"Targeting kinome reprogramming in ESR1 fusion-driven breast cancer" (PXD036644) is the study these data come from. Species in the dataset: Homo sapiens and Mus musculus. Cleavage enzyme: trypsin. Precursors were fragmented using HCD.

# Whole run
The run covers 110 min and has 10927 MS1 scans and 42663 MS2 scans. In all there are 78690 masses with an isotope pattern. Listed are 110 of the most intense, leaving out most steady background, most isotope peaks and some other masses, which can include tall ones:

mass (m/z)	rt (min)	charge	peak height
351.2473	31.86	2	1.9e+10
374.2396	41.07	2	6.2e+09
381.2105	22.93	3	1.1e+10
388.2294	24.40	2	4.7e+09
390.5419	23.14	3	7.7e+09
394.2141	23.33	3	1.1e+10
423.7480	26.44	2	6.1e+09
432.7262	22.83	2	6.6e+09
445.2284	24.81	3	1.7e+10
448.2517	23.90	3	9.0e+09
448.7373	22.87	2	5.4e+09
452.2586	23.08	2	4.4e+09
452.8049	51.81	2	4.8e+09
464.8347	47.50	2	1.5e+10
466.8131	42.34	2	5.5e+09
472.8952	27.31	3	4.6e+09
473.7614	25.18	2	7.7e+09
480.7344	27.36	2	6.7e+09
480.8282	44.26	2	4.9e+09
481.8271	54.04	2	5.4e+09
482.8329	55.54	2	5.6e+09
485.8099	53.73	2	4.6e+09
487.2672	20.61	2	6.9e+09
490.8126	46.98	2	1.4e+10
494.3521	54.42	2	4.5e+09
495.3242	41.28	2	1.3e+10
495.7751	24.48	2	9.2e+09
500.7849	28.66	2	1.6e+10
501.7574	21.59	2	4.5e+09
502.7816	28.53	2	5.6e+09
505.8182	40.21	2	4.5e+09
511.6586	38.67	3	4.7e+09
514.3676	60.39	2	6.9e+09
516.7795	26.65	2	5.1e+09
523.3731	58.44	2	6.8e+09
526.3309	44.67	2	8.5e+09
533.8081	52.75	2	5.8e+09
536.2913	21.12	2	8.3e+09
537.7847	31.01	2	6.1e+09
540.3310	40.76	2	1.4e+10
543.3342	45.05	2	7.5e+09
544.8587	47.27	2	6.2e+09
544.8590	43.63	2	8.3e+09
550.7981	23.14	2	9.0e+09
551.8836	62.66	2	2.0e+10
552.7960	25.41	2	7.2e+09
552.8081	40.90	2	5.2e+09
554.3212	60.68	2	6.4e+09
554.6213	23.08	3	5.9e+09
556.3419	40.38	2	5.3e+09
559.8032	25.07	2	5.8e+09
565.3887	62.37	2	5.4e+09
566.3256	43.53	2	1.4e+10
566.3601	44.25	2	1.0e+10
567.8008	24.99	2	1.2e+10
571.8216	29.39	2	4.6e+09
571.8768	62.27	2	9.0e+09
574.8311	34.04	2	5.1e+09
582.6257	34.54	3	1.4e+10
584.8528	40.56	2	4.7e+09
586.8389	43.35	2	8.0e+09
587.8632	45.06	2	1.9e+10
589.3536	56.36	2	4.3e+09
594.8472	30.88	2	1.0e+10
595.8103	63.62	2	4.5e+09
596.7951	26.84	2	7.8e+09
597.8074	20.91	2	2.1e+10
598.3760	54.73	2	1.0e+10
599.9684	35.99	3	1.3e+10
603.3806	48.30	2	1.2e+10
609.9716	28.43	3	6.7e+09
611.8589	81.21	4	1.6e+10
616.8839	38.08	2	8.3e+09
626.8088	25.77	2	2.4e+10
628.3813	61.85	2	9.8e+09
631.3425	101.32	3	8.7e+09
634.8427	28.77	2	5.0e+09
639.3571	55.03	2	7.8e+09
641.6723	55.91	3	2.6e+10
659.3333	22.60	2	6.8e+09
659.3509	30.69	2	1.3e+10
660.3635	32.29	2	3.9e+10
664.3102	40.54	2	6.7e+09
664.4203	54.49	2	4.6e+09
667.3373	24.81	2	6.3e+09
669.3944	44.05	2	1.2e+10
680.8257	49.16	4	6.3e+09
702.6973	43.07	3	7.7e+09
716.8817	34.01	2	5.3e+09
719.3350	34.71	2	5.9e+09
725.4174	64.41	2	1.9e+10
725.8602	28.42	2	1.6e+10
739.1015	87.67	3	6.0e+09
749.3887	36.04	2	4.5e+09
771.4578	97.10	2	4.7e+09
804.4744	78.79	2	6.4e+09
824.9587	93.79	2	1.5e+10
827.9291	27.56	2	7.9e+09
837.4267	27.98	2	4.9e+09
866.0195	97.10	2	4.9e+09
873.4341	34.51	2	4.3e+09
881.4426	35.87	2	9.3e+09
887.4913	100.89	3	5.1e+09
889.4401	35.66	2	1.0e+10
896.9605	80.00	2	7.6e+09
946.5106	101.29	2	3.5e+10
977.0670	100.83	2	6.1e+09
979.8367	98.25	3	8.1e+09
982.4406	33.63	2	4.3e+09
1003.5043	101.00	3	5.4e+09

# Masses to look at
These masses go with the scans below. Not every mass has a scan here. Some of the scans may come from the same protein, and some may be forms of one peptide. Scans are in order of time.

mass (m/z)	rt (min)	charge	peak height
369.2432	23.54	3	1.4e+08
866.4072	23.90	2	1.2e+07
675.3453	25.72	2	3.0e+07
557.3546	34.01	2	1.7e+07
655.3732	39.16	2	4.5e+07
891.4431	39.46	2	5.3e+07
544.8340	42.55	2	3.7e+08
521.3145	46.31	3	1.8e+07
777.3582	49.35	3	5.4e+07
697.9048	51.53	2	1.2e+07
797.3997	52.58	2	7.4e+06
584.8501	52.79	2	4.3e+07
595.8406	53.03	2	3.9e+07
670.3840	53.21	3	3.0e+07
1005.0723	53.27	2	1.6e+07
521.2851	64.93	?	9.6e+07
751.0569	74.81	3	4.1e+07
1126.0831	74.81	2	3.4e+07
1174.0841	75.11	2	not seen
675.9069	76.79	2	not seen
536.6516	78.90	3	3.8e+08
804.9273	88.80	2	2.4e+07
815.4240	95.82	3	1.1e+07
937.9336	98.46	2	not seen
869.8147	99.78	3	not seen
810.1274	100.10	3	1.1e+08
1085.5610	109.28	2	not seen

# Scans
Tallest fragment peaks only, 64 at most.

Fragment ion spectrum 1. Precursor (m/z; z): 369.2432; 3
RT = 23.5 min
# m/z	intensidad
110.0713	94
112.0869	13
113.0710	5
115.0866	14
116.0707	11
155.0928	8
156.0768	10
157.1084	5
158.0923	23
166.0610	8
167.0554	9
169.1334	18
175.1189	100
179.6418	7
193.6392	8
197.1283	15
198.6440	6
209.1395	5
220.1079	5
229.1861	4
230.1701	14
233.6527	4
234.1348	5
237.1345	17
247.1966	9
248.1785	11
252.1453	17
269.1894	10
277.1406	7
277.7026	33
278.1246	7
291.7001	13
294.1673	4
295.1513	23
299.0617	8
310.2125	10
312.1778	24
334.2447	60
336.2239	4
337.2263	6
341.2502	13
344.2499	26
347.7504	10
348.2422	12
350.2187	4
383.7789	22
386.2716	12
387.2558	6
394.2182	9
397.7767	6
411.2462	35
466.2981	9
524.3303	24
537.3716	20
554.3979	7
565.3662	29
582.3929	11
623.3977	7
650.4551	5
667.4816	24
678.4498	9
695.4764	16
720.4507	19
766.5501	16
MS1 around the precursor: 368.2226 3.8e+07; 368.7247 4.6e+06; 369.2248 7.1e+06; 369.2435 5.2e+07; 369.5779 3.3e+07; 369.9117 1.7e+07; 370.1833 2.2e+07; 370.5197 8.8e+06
Labelled peaks:
* 175.12 = y1
* 312.18 = y2
* 411.25 = y3
* 524.33 = y4
* 623.40 = y5
* 720.45 = y6
* 386.27 = b1
* 193.64 = b1++
* 582.39 = b3
* 291.70 = b3++
* 695.48 = b4
* 348.24 = b4++
* 397.78 = b5++
* 157.11 = y1-H2O
* 158.09 = y1-NH3
* 294.17 = y2-H2O
* 295.15 = y2-NH3
* 394.22 = y3-NH3
* 233.65 = b2-NH3++
* 565.37 = b3-NH3
* 678.45 = b4-NH3
* 554.40 = a3
* 667.48 = a4
* 169.13 = int(PV-CO)
* 197.13 = int(PV)
* 209.14 = int(VH-CO)
* 237.13 = int(VH)
* 310.21 = int(PVI)
* 350.22 = int(IVH)
* 110.07 = immonium H
* 112.09 = immonium R-NH3
* 230.17 = whole tag
Plausible peptides:
* (+229.16)-RPVIVHR	0.99
Source protein: Threonine--tRNA ligase 1, cytoplasmic (TARS1, P26639)

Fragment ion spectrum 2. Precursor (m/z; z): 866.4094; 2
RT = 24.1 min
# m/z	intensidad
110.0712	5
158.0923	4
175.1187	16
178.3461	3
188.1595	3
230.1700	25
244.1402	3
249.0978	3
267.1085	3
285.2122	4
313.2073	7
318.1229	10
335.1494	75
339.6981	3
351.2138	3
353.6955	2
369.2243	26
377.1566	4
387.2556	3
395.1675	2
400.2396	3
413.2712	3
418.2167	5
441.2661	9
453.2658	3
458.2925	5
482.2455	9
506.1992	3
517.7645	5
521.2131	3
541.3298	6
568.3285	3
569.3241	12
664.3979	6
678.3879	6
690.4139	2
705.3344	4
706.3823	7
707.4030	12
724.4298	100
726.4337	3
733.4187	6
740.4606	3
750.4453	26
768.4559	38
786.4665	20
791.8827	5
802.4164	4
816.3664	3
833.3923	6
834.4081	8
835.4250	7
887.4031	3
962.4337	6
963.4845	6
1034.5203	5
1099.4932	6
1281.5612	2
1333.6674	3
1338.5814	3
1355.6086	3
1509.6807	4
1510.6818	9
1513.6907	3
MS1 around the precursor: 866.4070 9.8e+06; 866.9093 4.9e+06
Labelled peaks:
* 175.12 = y1
* 335.15 = y2
* 521.21 = y4
* 705.33 = y6
* 833.39 = y7
* 962.43 = y8
* 1099.49 = y9
* 1355.61 = y11
* 158.09 = y1-NH3
* 318.12 = y2-NH3
* 816.37 = y7-NH3
* 1338.58 = y11-NH3
* 441.27 = b2-CH4SO
* 569.32 = b3-CH4SO
* 706.38 = b4-CH4SO
* 835.43 = b5-CH4SO
* 963.48 = b6-CH4SO
* 1034.52 = b7-CH4SO
* 1333.67 = b10-CH4SO
* 834.41 = prec-CH4SO++
* 377.16 = int(QHE-H2O)
* 395.17 = int(QHE)
* 110.07 = immonium H
* 230.17 = whole tag
Plausible peptides:
* (+229.16)-M(+15.99)QQHEQALADC(+57.02)R	0.99
Source protein: E3 ubiquitin-protein ligase CHIP (STUB1, Q9UNE7)

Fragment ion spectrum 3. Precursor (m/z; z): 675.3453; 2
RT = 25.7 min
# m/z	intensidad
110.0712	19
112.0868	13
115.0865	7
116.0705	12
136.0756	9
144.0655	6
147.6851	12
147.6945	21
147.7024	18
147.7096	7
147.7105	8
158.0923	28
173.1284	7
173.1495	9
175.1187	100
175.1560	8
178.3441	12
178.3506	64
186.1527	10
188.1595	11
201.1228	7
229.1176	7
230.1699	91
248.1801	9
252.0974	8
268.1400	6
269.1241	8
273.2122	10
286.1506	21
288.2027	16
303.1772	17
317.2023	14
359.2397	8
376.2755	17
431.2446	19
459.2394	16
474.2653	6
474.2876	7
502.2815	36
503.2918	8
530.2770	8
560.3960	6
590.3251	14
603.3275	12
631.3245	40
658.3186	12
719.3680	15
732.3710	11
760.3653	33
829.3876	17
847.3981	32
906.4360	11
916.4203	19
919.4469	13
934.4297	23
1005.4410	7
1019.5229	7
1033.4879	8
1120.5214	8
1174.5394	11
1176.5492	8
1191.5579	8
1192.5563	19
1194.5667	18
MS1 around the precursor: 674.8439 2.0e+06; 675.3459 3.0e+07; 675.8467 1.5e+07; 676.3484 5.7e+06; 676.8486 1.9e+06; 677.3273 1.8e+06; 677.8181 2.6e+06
Labelled peaks:
* 175.12 = y1
* 303.18 = y2
* 503.29 = y4
* 590.33 = y5
* 719.37 = y6
* 919.45 = y8
* 1033.49 = y9
* 317.20 = b1
* 431.24 = b2
* 502.28 = b3
* 631.32 = b4
* 760.37 = b5
* 847.40 = b6
* 934.43 = b7
* 158.09 = y1-NH3
* 286.15 = y2-NH3
* 829.39 = b6-H2O
* 916.42 = b7-H2O
* 474.29 = a3
* 603.33 = a4
* 732.37 = a5
* 906.44 = a7
* 173.13 = int(SL-CO)
* 201.12 = int(SL)
* 112.09 = immonium R-NH3
* 230.17 = whole tag
Plausible peptides:
* (+229.16)-SNAEESSLQR	0.99
Source protein: DCN1-like protein 3 (DCUN1D3, Q8IWE4)

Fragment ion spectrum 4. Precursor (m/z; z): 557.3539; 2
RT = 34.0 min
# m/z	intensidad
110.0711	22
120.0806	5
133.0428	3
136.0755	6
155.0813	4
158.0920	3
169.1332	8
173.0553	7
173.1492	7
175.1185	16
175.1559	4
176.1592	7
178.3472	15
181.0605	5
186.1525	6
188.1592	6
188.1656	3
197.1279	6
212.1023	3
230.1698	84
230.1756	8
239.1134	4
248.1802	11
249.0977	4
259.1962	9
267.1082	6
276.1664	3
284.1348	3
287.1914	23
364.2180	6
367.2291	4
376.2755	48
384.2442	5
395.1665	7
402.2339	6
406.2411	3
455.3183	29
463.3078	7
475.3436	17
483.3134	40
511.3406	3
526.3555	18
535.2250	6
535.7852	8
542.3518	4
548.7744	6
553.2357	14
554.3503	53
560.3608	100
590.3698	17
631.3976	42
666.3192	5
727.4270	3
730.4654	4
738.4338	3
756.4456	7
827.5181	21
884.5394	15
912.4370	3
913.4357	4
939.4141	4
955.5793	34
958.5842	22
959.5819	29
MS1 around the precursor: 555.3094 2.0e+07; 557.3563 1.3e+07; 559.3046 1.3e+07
Labelled peaks:
* 376.28 = y1
* 463.31 = y2
* 560.36 = y3
* 631.40 = y4
* 730.47 = y5
* 827.52 = y6
* 287.19 = b1
* 384.24 = b2
* 483.31 = b3
* 554.35 = b4
* 738.43 = b6
* 542.35 = y3-H2O
* 259.20 = a1
* 455.32 = a3
* 526.36 = a4
* 169.13 = int(PV-CO)
* 197.13 = int(PV)
* 230.17 = whole tag
Plausible peptides:
* (+229.16)-GPVAPSK(+229.16)	0.99
Source protein: Transcription factor MafK (MAFK, O60675)

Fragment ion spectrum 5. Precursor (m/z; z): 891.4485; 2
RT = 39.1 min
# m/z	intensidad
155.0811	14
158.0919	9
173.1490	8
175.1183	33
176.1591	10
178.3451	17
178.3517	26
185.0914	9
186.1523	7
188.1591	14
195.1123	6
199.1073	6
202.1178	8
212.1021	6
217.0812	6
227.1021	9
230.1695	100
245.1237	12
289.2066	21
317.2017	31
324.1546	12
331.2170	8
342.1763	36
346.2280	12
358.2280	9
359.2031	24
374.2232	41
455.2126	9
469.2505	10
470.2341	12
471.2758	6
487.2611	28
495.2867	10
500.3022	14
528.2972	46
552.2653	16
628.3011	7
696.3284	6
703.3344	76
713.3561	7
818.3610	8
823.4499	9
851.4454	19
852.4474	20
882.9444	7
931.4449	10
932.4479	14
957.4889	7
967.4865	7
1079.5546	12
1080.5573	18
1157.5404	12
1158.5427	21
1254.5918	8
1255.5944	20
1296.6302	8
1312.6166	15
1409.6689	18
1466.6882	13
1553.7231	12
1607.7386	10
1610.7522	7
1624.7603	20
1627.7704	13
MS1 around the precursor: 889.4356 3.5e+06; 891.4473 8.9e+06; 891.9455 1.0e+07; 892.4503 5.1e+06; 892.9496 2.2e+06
Labelled peaks:
* 175.12 = y1
* 359.20 = y3
* 487.26 = y4
* 703.33 = y6
* 818.36 = y7
* 931.44 = y8
* 1157.54 = y10
* 1254.59 = y11
* 317.20 = b1
* 374.22 = b2
* 471.28 = b3
* 528.30 = b4
* 851.45 = b7
* 1079.55 = b9
* 158.09 = y1-NH3
* 245.12 = y2-NH3
* 342.18 = y3-NH3
* 469.25 = y4-H2O
* 470.23 = y4-NH3
* 696.33 = y13-NH3++
* 289.21 = a1
* 346.23 = a2
* 500.30 = a4
* 823.45 = a7
* 155.08 = int(GP)
* 185.09 = int(PS)
* 195.11 = int(PP)
* 199.11 = int(PE-CO)
* 212.10 = int(GPG)
* 217.08 = int(SE)
* 227.10 = int(PE)
* 324.15 = int(PPE)
* 455.21 = int(PELD)
* 552.27 = int(PPELD)
* 230.17 = whole tag
* 852.45 = b7 isotope
Plausible peptides:
* (+229.16)-SGPGPPELDSEQPSR	0.99
Source protein: Centrosomal protein of 170 kDa protein B (CEP170B, Q9Y4F5)

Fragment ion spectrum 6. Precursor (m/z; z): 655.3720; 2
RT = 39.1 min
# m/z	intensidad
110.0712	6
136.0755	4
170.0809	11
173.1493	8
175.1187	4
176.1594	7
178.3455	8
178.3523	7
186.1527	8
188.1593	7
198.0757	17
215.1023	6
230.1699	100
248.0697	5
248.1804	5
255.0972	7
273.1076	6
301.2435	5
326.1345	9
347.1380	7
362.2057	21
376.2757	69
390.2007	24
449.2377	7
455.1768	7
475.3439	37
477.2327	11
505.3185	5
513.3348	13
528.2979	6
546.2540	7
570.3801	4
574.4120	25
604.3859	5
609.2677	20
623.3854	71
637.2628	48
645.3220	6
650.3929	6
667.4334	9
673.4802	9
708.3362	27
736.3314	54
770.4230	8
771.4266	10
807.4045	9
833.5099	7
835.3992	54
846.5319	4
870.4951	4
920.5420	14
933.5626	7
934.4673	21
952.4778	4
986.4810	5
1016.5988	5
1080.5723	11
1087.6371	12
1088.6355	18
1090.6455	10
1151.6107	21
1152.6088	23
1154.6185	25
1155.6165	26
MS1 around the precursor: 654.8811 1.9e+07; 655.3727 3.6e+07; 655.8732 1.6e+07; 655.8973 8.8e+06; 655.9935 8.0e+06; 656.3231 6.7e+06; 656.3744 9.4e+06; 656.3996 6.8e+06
Labelled peaks:
* 376.28 = y1
* 475.34 = y2
* 574.41 = y3
* 673.48 = y4
* 833.51 = y5
* 920.54 = y6
* 390.20 = b1
* 477.23 = b2
* 637.26 = b3
* 736.33 = b4
* 835.40 = b5
* 934.47 = b6
* 362.21 = a1
* 449.24 = a2
* 609.27 = a3
* 708.34 = a4
* 807.40 = a5
* 248.07 = int(SC(+57.02))
* 347.14 = int(SC(+57.02)V)
* 230.17 = whole tag
Plausible peptides:
* (+229.16)-C(+57.02)SC(+57.02)VVVK(+229.16)	0.99
Source protein: Small ribosomal subunit protein eS12 (RPS12, P25398)

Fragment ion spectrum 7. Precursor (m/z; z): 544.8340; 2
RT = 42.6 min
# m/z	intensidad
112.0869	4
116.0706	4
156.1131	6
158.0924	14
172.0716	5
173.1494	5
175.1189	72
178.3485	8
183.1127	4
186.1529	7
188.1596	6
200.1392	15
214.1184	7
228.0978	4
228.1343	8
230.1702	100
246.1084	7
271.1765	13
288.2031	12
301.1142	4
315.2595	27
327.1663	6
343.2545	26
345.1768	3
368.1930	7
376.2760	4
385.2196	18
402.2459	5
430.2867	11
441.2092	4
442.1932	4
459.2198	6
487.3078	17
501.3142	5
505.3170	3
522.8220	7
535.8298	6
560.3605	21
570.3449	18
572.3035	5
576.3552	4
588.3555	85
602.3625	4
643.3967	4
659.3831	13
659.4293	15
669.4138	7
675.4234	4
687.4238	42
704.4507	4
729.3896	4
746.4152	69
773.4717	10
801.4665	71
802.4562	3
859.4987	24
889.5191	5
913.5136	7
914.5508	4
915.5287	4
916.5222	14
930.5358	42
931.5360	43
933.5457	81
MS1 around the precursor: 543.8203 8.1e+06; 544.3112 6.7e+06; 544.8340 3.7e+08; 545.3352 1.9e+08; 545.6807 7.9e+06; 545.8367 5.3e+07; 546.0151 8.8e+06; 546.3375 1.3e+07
Labelled peaks:
* 175.12 = y1
* 288.20 = y2
* 402.25 = y3
* 501.31 = y4
* 602.36 = y5
* 659.38 = y6
* 746.42 = y7
* 343.25 = b1
* 430.29 = b2
* 487.31 = b3
* 588.36 = b4
* 687.42 = b5
* 801.47 = b6
* 914.55 = b7
* 158.09 = y1-NH3
* 271.18 = y2-NH3
* 385.22 = y3-NH3
* 729.39 = y7-NH3
* 570.34 = b4-H2O
* 669.41 = b5-H2O
* 315.26 = a1
* 560.36 = a4
* 659.43 = a5
* 773.47 = a6
* 535.83 = prec-H2O++
* 200.14 = int(NI-CO)
* 214.12 = int(VN)
* 228.10 = int(SGT-H2O)
* 228.13 = int(NI)
* 246.11 = int(SGT)
* 345.18 = int(SGTV)
* 112.09 = immonium R-NH3
* 230.17 = whole tag
Plausible peptides:
* (+229.16)-ISGTVNIR	0.99
Source protein: Threonine--tRNA ligase 1, cytoplasmic (TARS1, P26639)

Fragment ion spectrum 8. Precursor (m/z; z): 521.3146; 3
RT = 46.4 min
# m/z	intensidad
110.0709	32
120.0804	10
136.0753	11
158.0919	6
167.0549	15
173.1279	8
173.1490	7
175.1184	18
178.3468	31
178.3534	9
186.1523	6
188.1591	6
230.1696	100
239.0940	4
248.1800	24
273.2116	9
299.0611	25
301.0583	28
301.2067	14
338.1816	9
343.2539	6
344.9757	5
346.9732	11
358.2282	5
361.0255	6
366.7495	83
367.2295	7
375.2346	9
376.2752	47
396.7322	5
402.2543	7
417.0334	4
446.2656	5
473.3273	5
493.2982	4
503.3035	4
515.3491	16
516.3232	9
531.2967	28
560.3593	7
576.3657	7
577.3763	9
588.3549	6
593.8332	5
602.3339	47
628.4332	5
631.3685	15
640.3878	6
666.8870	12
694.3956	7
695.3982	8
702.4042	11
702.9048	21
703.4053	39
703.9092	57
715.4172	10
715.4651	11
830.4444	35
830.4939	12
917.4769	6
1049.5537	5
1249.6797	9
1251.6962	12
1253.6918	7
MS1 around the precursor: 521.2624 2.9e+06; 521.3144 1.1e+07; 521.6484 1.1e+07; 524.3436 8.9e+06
Labelled peaks:
* 376.28 = y1
* 366.75 = y4++
* 516.32 = y7++
* 631.37 = y9++
* 301.21 = b1
* 402.25 = b2
* 531.30 = b3
* 602.33 = b4
* 715.42 = b5
* 830.44 = b6
* 917.48 = b7
* 593.83 = b9++
* 515.35 = y2-NH3
* 628.43 = y3-NH3
* 715.47 = y4-NH3
* 830.49 = y5-NH3
* 273.21 = a1
* 503.30 = a3
* 230.17 = whole tag
Plausible peptides:
* (+229.16)-ATEAIDSLRK(+229.16)	0.99
Source protein: F-box only protein 28 (FBXO28, Q9NVF7)

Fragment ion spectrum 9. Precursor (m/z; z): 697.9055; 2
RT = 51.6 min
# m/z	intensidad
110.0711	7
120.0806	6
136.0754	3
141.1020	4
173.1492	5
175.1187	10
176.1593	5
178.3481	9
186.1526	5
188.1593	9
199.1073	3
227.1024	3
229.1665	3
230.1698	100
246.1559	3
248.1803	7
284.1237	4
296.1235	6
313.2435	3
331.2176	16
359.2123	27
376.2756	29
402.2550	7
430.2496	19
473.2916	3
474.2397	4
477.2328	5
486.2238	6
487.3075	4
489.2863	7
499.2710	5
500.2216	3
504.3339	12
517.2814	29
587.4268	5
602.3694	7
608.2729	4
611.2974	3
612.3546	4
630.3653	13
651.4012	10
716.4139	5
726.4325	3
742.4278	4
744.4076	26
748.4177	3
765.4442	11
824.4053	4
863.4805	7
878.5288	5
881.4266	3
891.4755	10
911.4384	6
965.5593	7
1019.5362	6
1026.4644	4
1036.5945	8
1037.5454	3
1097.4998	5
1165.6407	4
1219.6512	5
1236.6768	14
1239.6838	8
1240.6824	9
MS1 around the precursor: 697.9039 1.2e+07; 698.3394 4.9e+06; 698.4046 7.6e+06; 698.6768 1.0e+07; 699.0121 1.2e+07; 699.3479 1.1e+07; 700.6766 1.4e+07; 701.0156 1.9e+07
Labelled peaks:
* 376.28 = y1
* 504.33 = y2
* 651.40 = y3
* 765.44 = y4
* 878.53 = y5
* 965.56 = y6
* 1036.59 = y7
* 359.21 = b1
* 430.25 = b2
* 517.28 = b3
* 630.37 = b4
* 744.41 = b5
* 891.48 = b6
* 1019.54 = b7
* 487.31 = y2-NH3
* 748.42 = y4-NH3
* 499.27 = b3-H2O
* 612.35 = b4-H2O
* 331.22 = a1
* 402.26 = a2
* 489.29 = a3
* 602.37 = a4
* 716.41 = a5
* 863.48 = a6
* 120.08 = immonium F
* 230.17 = whole tag
Plausible peptides:
* (+229.16)-EASLNFQK(+229.16)	0.99
Source protein: Centrosomal protein of 170 kDa protein B (CEP170B, Q9Y4F5)

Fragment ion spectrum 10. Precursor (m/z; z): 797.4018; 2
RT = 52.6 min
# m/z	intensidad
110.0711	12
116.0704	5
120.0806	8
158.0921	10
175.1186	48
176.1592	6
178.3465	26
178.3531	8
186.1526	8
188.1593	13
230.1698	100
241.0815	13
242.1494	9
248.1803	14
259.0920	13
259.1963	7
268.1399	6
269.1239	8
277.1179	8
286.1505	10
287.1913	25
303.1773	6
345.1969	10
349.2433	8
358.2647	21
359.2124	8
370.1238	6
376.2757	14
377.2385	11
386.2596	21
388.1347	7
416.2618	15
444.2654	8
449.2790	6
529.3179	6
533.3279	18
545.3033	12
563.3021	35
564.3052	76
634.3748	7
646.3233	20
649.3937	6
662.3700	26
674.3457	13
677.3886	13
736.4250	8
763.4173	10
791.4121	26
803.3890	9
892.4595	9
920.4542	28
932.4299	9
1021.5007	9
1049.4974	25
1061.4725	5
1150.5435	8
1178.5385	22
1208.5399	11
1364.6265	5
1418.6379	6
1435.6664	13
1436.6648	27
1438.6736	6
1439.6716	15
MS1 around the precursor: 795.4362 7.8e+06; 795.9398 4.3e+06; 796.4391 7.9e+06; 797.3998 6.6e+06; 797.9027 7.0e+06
Labelled peaks:
* 175.12 = y1
* 303.18 = y2
* 416.26 = y3
* 545.30 = y4
* 674.35 = y5
* 803.39 = y6
* 932.43 = y7
* 1061.47 = y8
* 1208.54 = y9
* 287.19 = b1
* 386.26 = b2
* 533.33 = b3
* 662.37 = b4
* 791.41 = b5
* 920.45 = b6
* 1049.50 = b7
* 1178.54 = b8
* 158.09 = y1-NH3
* 286.15 = y2-NH3
* 259.20 = a1
* 358.26 = a2
* 634.37 = a4
* 763.42 = a5
* 892.46 = a6
* 1021.50 = a7
* 1150.54 = a8
* 370.12 = int(EEE-H2O)
* 388.13 = int(EEE)
* 120.08 = immonium F
* 230.17 = whole tag
Plausible peptides:
* (+229.16)-GVFEEEEELQR	0.99
Source protein: Poly(A) polymerase alpha (PAPOLA, P51003) (or a close relative)

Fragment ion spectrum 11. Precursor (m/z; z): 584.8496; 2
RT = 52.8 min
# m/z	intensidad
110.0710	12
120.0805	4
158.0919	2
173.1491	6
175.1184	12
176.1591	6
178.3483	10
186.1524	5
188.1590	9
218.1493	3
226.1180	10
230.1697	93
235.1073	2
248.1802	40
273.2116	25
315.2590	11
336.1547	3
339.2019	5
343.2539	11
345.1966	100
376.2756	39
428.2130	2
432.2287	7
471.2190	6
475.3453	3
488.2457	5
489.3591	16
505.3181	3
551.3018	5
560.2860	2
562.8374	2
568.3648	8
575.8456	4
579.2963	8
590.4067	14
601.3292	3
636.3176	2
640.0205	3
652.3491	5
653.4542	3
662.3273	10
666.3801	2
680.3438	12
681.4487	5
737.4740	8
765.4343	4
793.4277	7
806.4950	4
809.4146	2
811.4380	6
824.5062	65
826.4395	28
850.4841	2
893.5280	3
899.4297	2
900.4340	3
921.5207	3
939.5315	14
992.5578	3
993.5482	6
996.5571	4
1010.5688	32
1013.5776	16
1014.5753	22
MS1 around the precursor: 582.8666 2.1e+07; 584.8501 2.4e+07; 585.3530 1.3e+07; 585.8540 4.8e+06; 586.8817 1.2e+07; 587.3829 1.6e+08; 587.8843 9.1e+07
Labelled peaks:
* 175.12 = y1
* 488.25 = y4
* 601.33 = y5
* 826.44 = y7
* 343.25 = b1
* 568.36 = b3
* 681.45 = b4
* 158.09 = y1-NH3
* 471.22 = y4-NH3
* 809.41 = y7-NH3
* 315.26 = a1
* 653.45 = a4
* 575.85 = prec-H2O++
* 230.17 = whole tag
Plausible peptides:
* (+229.16)-LPQLPSER	0.90
Source protein: Centrosomal protein of 170 kDa protein B (CEP170B, Q9Y4F5)

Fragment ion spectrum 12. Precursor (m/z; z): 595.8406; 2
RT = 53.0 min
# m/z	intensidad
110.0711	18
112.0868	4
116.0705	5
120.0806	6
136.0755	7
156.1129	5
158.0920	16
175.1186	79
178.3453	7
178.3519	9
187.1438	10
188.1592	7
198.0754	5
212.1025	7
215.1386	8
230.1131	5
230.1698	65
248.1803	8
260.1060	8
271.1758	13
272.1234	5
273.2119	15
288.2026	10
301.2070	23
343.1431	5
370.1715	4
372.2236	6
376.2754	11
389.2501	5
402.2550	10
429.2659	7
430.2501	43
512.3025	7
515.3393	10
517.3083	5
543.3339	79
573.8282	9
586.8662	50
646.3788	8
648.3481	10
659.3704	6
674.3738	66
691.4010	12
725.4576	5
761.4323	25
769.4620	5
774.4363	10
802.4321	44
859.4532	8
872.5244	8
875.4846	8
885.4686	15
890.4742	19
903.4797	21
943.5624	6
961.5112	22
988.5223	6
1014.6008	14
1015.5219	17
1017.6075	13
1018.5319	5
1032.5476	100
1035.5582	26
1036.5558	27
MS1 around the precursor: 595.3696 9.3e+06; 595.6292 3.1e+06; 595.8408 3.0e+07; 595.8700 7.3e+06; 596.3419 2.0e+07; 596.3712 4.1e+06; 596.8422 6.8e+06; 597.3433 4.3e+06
Labelled peaks:
* 175.12 = y1
* 288.20 = y2
* 389.25 = y3
* 517.31 = y4
* 648.35 = y5
* 761.43 = y6
* 890.47 = y7
* 301.21 = b1
* 430.25 = b2
* 543.33 = b3
* 674.37 = b4
* 802.43 = b5
* 903.48 = b6
* 158.09 = y1-NH3
* 271.18 = y2-NH3
* 372.22 = y3-NH3
* 885.47 = b6-H2O
* 273.21 = a1
* 402.26 = a2
* 515.34 = a3
* 646.38 = a4
* 774.44 = a5
* 875.48 = a6
* 187.14 = int(TL-CO)
* 212.10 = int(QT-H2O)
* 215.14 = int(TL)
* 230.11 = int(QT)
* 260.11 = int(MQ)
* 112.09 = immonium R-NH3
* 230.17 = whole tag
Plausible peptides:
* (+229.16)-AELMQTLR	0.99
Source protein: Small ribosomal subunit protein mS33 (MRPS33, Q9Y291)

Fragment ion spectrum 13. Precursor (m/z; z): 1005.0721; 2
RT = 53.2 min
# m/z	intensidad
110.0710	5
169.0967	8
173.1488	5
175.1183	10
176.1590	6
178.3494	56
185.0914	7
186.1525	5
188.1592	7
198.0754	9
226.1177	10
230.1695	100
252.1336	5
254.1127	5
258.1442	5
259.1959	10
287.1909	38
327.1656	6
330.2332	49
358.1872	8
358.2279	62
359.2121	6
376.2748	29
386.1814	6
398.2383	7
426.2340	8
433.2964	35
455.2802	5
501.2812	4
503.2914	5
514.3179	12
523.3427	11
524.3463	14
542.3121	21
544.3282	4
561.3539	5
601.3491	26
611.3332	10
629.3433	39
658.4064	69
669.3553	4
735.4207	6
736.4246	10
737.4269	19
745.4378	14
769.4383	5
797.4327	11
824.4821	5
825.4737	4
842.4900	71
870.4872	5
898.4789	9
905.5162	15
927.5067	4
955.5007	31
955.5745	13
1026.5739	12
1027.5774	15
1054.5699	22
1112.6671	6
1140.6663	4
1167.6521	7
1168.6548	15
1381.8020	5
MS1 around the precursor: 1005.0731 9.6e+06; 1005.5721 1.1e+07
Labelled peaks:
* 376.27 = y1
* 433.30 = y2
* 561.35 = y3
* 658.41 = y4
* 745.44 = y5
* 842.49 = y6
* 955.57 = y7
* 287.19 = b1
* 358.23 = b2
* 455.28 = b3
* 542.31 = b4
* 629.34 = b5
* 797.43 = b7
* 898.48 = b8
* 955.50 = b9
* 1054.57 = b10
* 1167.65 = b11
* 544.33 = y3-NH3
* 824.48 = y6-H2O
* 611.33 = b5-H2O
* 259.20 = a1
* 330.23 = a2
* 514.32 = a4
* 601.35 = a5
* 769.44 = a7
* 870.49 = a8
* 927.51 = a9
* 1026.57 = a10
* 169.10 = int(AP)
* 185.09 = int(PS)
* 226.12 = int(PQ)
* 258.14 = int(TGV)
* 327.17 = int(PATG)
* 426.23 = int(PATGV)
* 230.17 = whole tag
* 1027.58 = a10 isotope
Plausible peptides:
* (+229.16)-GAPSSPATGVLPSPQGK(+229.16)	0.99
Source protein: Nucleoporin NUP188 (NUP188, Q5SRE5)

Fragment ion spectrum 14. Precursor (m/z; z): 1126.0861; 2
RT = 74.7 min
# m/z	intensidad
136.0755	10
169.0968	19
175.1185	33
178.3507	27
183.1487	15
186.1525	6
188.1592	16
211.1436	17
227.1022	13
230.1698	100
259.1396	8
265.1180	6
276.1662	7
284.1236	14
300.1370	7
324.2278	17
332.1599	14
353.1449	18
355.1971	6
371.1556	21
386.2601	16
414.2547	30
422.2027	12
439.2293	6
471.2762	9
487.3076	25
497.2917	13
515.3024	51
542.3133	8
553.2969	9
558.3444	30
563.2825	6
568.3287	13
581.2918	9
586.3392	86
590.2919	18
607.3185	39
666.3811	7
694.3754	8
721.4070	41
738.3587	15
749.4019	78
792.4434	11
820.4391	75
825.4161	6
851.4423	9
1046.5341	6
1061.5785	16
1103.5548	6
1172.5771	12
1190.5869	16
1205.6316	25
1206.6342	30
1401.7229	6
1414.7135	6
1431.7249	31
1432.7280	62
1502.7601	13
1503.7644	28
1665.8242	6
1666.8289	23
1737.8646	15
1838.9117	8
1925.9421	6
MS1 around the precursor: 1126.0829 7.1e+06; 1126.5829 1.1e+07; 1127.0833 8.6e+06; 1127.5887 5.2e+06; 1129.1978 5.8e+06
Labelled peaks:
* 175.12 = y1
* 276.17 = y2
* 439.23 = y3
* 607.32 = y5
* 738.36 = y6
* 851.44 = y7
* 1061.58 = y9
* 1205.63 = y11
* 1431.72 = y13
* 1502.76 = y14
* 1665.82 = y15
* 414.25 = b2
* 515.30 = b3
* 586.34 = b4
* 749.40 = b5
* 820.44 = b6
* 1046.53 = b8
* 1103.55 = b9
* 1190.59 = b10
* 259.14 = y2-NH3
* 422.20 = y3-NH3
* 590.29 = y5-NH3
* 497.29 = b3-H2O
* 568.33 = b4-H2O
* 1172.58 = b10-H2O
* 386.26 = a2
* 487.31 = a3
* 558.34 = a4
* 721.41 = a5
* 792.44 = a6
* 169.10 = int(AP)
* 183.15 = int(PI-CO)
* 211.14 = int(PI)
* 227.10 = int(PE)
* 265.12 = int(YT)
* 284.12 = int(PEG)
* 300.14 = int(MPA)
* 324.23 = int(PIL)
* 332.16 = int(YAP)
* 355.20 = int(GSPI)
* 371.16 = int(PEGS)
* 581.29 = int(PEGSPI)
* 136.08 = immonium Y
* 230.17 = whole tag
* 1206.63 = y11 isotope
Plausible peptides:
* (+229.16)-PSTAYAPEGSPILMPAYTR	0.99
Source protein: Oxaloacetate tautomerase FAHD1, mitochondrial (FAHD1, Q6P587)

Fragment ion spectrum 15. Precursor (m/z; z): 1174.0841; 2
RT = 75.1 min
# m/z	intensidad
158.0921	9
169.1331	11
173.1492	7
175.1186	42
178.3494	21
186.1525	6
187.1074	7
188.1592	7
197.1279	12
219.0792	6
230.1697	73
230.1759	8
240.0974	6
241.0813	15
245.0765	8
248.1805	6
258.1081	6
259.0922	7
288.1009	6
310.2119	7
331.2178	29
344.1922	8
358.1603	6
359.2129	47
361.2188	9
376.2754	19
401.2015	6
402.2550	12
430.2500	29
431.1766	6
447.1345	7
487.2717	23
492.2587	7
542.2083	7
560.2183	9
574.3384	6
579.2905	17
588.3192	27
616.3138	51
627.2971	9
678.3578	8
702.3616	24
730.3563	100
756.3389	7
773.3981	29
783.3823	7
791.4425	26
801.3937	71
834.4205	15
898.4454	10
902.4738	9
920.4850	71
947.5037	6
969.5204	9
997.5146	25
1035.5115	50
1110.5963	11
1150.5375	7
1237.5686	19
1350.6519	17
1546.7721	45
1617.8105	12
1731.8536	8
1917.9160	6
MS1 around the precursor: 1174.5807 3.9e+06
Labelled peaks:
* 175.12 = y1
* 361.22 = y3
* 492.26 = y4
* 579.29 = y5
* 678.36 = y6
* 791.44 = y7
* 920.49 = y8
* 1035.51 = y9
* 1150.54 = y10
* 1237.57 = y11
* 1350.65 = y12
* 1546.77 = y14
* 1617.81 = y15
* 1731.85 = y16
* 1917.92 = y18
* 359.21 = b1
* 430.25 = b2
* 487.27 = b3
* 616.31 = b4
* 730.36 = b5
* 801.39 = b6
* 898.45 = b7
* 997.51 = b8
* 1110.60 = b9
* 158.09 = y1-NH3
* 344.19 = y3-NH3
* 902.47 = y8-H2O
* 783.38 = b6-H2O
* 331.22 = a1
* 402.26 = a2
* 588.32 = a4
* 702.36 = a5
* 773.40 = a6
* 969.52 = a8
* 169.13 = int(PV-CO)
* 187.11 = int(VS)
* 197.13 = int(PV)
* 219.08 = int(SM)
* 240.10 = int(AGE-H2O)
* 245.08 = int(DE)
* 258.11 = int(AGE)
* 310.21 = int(PVL)
* 358.16 = int(DEL)
* 431.18 = int(LSDD)
* 447.13 = int(SDDE)
* 627.30 = int(PVLSDD)
* 230.17 = whole tag
Plausible peptides:
* (+229.16)-EAGENAPVLSDDELVSMSVR	0.99
Source protein: Transcription factor MafK (MAFK, O60675)

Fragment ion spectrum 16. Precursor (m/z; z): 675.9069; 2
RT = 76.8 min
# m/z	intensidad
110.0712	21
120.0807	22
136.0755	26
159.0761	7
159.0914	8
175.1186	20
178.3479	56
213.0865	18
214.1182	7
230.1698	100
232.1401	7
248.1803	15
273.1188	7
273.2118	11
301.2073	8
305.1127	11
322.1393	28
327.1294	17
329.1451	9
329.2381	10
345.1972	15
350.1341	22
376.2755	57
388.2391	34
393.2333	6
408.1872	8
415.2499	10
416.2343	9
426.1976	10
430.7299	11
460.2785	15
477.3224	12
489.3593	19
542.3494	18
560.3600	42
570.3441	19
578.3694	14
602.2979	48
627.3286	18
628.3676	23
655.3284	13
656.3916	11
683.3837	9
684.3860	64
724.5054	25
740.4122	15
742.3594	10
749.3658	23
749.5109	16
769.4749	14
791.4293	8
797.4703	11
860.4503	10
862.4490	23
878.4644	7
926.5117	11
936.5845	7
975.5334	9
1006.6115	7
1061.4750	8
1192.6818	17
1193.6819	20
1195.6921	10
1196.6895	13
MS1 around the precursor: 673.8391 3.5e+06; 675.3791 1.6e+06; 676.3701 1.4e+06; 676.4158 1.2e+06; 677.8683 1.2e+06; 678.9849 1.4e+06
Labelled peaks:
* 376.28 = y1
* 489.36 = y2
* 749.51 = y4
* 1006.61 = y7
* 345.20 = b1
* 416.23 = b2
* 602.30 = b4
* 749.37 = b5
* 862.45 = b6
* 975.53 = b7
* 388.24 = a2
* 120.08 = immonium F
* 230.17 = whole tag
Plausible peptides:
* (+229.16)-DAADFLLK(+229.16)	0.99
Source protein: Death-associated protein kinase 1 (DAPK1, P53355)

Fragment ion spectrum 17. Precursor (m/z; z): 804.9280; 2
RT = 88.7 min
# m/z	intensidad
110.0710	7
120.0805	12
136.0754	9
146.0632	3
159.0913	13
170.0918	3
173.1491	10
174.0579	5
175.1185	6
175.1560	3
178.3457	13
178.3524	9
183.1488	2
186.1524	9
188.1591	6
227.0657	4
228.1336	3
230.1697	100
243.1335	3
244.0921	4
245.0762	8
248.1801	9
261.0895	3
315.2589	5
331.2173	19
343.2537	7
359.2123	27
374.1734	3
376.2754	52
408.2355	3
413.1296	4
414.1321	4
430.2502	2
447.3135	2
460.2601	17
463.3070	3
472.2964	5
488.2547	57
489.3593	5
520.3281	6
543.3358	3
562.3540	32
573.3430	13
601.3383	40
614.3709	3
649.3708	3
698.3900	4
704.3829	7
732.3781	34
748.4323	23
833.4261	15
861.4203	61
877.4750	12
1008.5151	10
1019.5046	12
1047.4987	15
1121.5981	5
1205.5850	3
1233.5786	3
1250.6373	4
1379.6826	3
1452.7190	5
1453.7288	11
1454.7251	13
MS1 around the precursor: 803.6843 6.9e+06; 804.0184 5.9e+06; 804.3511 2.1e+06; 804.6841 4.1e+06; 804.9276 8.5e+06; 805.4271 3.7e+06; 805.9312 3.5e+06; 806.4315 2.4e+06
Labelled peaks:
* 376.28 = y1
* 562.35 = y2
* 748.43 = y3
* 877.48 = y4
* 1008.52 = y5
* 1121.60 = y6
* 1250.64 = y7
* 359.21 = b1
* 488.25 = b2
* 601.34 = b3
* 732.38 = b4
* 861.42 = b5
* 1047.50 = b6
* 1233.58 = b7
* 331.22 = a1
* 460.26 = a2
* 573.34 = a3
* 704.38 = a4
* 833.43 = a5
* 1019.50 = a6
* 1205.59 = a7
* 243.13 = int(EL)
* 261.09 = int(ME)
* 374.17 = int(ELM)
* 159.09 = immonium W
* 230.17 = whole tag
Plausible peptides:
* (+229.16)-EELMEWWK(+229.16)	0.99
Source protein: Carboxypeptidase E (CPE, P16870)

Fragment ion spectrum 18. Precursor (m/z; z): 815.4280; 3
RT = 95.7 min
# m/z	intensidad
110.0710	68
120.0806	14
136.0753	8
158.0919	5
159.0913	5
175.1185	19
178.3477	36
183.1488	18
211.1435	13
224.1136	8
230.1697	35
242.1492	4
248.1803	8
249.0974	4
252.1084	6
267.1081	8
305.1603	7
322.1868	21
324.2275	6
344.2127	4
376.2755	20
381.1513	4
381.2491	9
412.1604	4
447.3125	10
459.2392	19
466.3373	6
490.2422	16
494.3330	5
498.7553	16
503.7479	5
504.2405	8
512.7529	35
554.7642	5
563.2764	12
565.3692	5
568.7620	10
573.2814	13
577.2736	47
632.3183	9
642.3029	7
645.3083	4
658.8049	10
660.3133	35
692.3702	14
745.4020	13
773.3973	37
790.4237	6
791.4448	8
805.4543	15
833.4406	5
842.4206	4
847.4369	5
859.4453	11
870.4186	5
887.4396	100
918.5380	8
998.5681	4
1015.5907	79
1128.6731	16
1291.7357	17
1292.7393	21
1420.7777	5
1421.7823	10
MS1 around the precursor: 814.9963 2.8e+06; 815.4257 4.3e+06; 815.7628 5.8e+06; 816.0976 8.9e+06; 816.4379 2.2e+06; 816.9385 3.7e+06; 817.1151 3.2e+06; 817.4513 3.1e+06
Labelled peaks:
* 175.12 = y1
* 322.19 = y2
* 692.37 = y6
* 805.45 = y7
* 918.54 = y8
* 1015.59 = y9
* 1128.67 = y10
* 1291.74 = y11
* 1420.78 = y12
* 344.21 = b1
* 459.24 = b2
* 573.28 = b3
* 660.31 = b4
* 773.40 = b5
* 887.44 = b6
* 512.75 = b7++
* 577.27 = b8++
* 658.80 = b9++
* 158.09 = y1-NH3
* 305.16 = y2-NH3
* 998.57 = y9-NH3
* 642.30 = b4-H2O
* 870.42 = b6-NH3
* 503.75 = b7-H2O++
* 504.24 = b7-NH3++
* 568.76 = b8-NH3++
* 632.32 = a4
* 745.40 = a5
* 859.45 = a6
* 183.15 = int(LP-CO)
* 211.14 = int(LP)
* 224.11 = int(NH-CO)
* 242.15 = int(GLA)
* 249.10 = int(HE-H2O)
* 252.11 = int(NH)
* 267.11 = int(HE)
* 324.23 = int(LPI)
* 381.15 = int(NHE)
* 381.25 = int(PILG)
* 494.33 = int(PILGL)
* 565.37 = int(PILGLA)
* 110.07 = immonium H
* 120.08 = immonium F
* 136.08 = immonium Y
* 230.17 = whole tag
* 1292.74 = y11 isotope
Plausible peptides:
* (+229.16)-NDNSLNHEYLPILGLAEFR	0.99
Source protein: Aspartate aminotransferase, cytoplasmic (Got1, P05201, Mus musculus)

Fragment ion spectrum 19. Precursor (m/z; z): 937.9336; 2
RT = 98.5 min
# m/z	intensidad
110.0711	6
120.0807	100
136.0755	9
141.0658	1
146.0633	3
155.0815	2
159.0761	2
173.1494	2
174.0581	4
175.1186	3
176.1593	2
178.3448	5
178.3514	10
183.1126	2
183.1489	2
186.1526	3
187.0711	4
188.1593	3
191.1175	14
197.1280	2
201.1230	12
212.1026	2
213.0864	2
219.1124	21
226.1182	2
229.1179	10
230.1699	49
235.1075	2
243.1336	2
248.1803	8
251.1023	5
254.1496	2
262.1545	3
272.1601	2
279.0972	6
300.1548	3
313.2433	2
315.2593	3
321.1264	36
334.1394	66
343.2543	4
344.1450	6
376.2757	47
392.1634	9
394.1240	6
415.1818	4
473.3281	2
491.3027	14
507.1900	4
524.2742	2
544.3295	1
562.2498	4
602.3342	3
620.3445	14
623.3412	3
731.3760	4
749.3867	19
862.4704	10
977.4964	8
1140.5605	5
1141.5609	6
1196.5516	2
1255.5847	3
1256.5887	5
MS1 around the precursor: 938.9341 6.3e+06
Labelled peaks:
* 376.28 = y1
* 491.30 = y2
* 620.34 = y3
* 749.39 = y4
* 862.47 = y5
* 977.50 = y6
* 1140.56 = y7
* 1255.58 = y8
* 174.06 = b1
* 321.13 = b2
* 392.16 = b3
* 507.19 = b4
* 602.33 = y3-H2O
* 731.38 = y4-H2O
* 146.06 = a1
* 159.08 = int(AD-CO)
* 187.07 = int(AD)
* 191.12 = int(FA-CO)
* 201.12 = int(DL-CO)
* 219.11 = int(FA)
* 229.12 = int(DL)
* 243.13 = int(IE)
* 251.10 = int(DY-CO)
* 279.10 = int(DY)
* 300.15 = int(ADL)
* 334.14 = int(FAD)
* 344.15 = int(DLD)
* 394.12 = int(DYD)
* 415.18 = int(ADLD)
* 120.08 = immonium F
* 136.08 = immonium Y
* 230.17 = whole tag
* 1141.56 = y7 isotope
Plausible peptides:
* (+42.01)-MFADLDYDIEEDK(+229.16)	0.99
Source protein: PRKCA-binding protein (PICK1, Q9NRD5)

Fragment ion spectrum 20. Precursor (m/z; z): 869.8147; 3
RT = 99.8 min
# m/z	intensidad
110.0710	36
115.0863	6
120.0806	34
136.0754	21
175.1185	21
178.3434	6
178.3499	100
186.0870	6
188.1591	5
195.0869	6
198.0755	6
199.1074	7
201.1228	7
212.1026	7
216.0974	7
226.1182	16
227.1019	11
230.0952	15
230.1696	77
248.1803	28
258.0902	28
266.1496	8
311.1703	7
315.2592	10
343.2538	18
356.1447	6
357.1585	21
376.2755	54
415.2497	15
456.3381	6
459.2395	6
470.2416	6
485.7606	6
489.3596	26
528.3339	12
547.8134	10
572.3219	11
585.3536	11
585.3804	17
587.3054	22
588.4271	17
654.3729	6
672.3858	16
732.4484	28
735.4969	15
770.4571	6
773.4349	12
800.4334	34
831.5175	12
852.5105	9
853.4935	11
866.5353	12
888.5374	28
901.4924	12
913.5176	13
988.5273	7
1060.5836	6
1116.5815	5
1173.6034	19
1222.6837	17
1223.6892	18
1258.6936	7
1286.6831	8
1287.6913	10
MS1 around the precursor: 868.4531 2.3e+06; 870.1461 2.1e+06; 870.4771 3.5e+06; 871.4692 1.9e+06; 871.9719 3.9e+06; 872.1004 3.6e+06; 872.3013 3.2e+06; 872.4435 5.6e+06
Labelled peaks:
* 376.28 = y1
* 489.36 = y2
* 588.43 = y3
* 735.50 = y4
* 866.54 = y5
* 1222.68 = y8
* 415.25 = b2
* 528.33 = b3
* 585.35 = b4
* 672.39 = b5
* 773.43 = b6
* 901.49 = b7
* 988.53 = b8
* 1116.58 = b9
* 1173.60 = b10
* 1286.68 = b11
* 654.37 = b5-H2O
* 1258.69 = a11
* 357.16 = int(VPC(+57.02))
* 470.24 = int(LVPC(+57.02))
* 120.08 = immonium F
* 230.17 = whole tag
* 1223.69 = y8 isotope
* 1287.69 = b11 isotope
Plausible peptides:
* (+229.16)-GQLGSTQSQGLVPC(+57.02)VMFVLK(+229.16)	0.99
Source protein: Nucleoporin NUP188 (NUP188, Q5SRE5)

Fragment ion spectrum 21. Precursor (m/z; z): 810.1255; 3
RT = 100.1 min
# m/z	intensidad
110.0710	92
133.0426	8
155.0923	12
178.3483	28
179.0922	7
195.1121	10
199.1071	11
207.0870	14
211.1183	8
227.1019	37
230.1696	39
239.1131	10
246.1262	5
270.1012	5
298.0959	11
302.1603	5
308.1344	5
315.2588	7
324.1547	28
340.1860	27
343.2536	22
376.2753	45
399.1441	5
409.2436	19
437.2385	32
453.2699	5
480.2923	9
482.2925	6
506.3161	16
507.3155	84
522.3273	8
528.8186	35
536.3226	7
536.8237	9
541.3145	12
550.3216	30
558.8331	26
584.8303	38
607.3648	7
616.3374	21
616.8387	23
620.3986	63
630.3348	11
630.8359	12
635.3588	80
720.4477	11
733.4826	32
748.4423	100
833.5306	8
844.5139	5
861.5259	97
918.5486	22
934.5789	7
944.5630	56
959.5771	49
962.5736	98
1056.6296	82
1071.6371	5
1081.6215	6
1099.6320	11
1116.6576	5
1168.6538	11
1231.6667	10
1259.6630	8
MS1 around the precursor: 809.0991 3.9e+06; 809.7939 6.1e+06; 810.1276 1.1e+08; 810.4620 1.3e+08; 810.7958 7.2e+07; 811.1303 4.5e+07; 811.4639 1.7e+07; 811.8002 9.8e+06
Labelled peaks:
* 376.28 = y1
* 507.32 = y2
* 620.40 = y3
* 733.48 = y4
* 959.58 = y6
* 480.29 = y6++
* 1056.63 = y7
* 528.82 = y7++
* 343.25 = b1
* 506.32 = b2
* 635.36 = b3
* 748.44 = b4
* 861.53 = b5
* 962.57 = b6
* 1099.63 = b7
* 550.32 = b7++
* 1259.66 = b8
* 630.33 = b8++
* 844.51 = y5-H2O
* 944.56 = b6-H2O
* 1081.62 = b7-H2O
* 541.31 = b7-H2O++
* 315.26 = a1
* 607.36 = a3
* 720.45 = a4
* 833.53 = a5
* 934.58 = a6
* 1071.64 = a7
* 1231.67 = a8
* 195.11 = int(PP)
* 199.11 = int(PE-CO)
* 211.12 = int(TH-CO)
* 227.10 = int(PE)
* 239.11 = int(TH)
* 270.10 = int(HC(+57.02)-CO)
* 298.10 = int(HC(+57.02))
* 324.15 = int(PPE)
* 340.19 = int(PEI)
* 399.14 = int(THC(+57.02))
* 437.24 = int(IPPE)
* 453.27 = int(PEII)
* 110.07 = immonium H
* 133.04 = immonium C(cam)
* 230.17 = whole tag
* 630.84 = b8++ isotope
Plausible peptides:
* (+229.16)-LYELLTHC(+57.02)IPPEIIMK(+229.16)	0.99
Source protein: Replication factor C subunit 3 (RFC3, P40938)

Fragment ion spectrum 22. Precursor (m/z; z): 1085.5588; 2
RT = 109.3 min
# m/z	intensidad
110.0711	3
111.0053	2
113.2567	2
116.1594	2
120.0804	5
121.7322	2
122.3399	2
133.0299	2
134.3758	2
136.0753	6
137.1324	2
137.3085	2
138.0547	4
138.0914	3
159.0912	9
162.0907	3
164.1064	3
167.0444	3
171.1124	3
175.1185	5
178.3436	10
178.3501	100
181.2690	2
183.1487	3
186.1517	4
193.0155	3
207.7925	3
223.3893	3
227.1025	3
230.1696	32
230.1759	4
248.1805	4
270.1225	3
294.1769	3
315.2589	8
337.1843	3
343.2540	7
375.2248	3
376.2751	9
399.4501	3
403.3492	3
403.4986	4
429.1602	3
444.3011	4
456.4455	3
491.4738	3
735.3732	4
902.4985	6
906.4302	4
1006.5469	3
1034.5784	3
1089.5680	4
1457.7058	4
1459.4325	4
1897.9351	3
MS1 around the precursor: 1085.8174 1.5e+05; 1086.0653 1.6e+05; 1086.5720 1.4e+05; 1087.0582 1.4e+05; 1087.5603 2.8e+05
Labelled peaks: no ion series assigned
Plausible peptides: no peptide assigned

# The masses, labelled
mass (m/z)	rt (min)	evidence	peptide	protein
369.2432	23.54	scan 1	(+229.16)-RPVIVHR	TARS1
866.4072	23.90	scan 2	(+229.16)-M(+15.99)QQHEQALADC(+57.02)R	STUB1
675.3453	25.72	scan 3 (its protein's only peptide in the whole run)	(+229.16)-SNAEESSLQR	DCUN1D3 (rests on one peptide)
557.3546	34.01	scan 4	(+229.16)-GPVAPSK(+229.16)	MAFK
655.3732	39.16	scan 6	(+229.16)-C(+57.02)SC(+57.02)VVVK(+229.16)	RPS12
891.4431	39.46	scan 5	(+229.16)-SGPGPPELDSEQPSR	CEP170B
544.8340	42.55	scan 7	(+229.16)-ISGTVNIR	TARS1
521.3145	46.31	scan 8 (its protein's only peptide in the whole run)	(+229.16)-ATEAIDSLRK(+229.16)	FBXO28 (rests on one peptide)
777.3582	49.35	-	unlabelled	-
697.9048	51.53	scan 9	(+229.16)-EASLNFQK(+229.16)	CEP170B
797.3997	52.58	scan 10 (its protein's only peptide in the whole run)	(+229.16)-GVFEEEEELQR	PAPOLA (or a close relative) (rests on one peptide)
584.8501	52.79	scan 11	(+229.16)-LPQLPSER	CEP170B
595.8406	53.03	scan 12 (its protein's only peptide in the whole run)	(+229.16)-AELMQTLR	MRPS33 (rests on one peptide)
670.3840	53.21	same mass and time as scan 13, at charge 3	(+229.16)-GAPSSPATGVLPSPQGK(+229.16)	NUP188
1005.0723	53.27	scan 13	(+229.16)-GAPSSPATGVLPSPQGK(+229.16)	NUP188
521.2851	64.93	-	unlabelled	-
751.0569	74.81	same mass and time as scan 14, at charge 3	(+229.16)-PSTAYAPEGSPILMPAYTR	FAHD1
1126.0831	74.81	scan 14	(+229.16)-PSTAYAPEGSPILMPAYTR	FAHD1
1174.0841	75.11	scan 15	(+229.16)-EAGENAPVLSDDELVSMSVR	MAFK
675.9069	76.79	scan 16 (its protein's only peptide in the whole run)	(+229.16)-DAADFLLK(+229.16)	DAPK1 (rests on one peptide)
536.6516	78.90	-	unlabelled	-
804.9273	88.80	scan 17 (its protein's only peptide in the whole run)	(+229.16)-EELMEWWK(+229.16)	CPE (rests on one peptide)
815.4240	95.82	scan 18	(+229.16)-NDNSLNHEYLPILGLAEFR	Got1
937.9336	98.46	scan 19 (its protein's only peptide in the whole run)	(+42.01)-MFADLDYDIEEDK(+229.16)	PICK1 (rests on one peptide)
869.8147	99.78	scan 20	(+229.16)-GQLGSTQSQGLVPC(+57.02)VMFVLK(+229.16)	NUP188
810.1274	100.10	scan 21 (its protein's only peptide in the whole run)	(+229.16)-LYELLTHC(+57.02)IPPEIIMK(+229.16)	RFC3 (rests on one peptide)
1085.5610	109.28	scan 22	unlabelled	-

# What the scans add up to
- Scans 1 and 7: 2 peptides of Threonine--tRNA ligase 1, cytoplasmic (TARS1, P26639). These scans cover residues 585-591 and 682-689 of its 723 residues.
- Scans 4 and 15: 2 peptides of Transcription factor MafK (MAFK, O60675). These scans cover residues 16-35 and 124-130 of its 156 residues.
- Scans 5, 9 and 11: 3 peptides of Centrosomal protein of 170 kDa protein B (CEP170B, Q9Y4F5). These scans cover residues 701-708, 721-735 and 1388-1395 of its 1589 residues.
- Scans 13 and 20: 2 peptides of Nucleoporin NUP188 (NUP188, Q5SRE5). These scans cover residues 693-712 and 1705-1721 of its 1749 residues.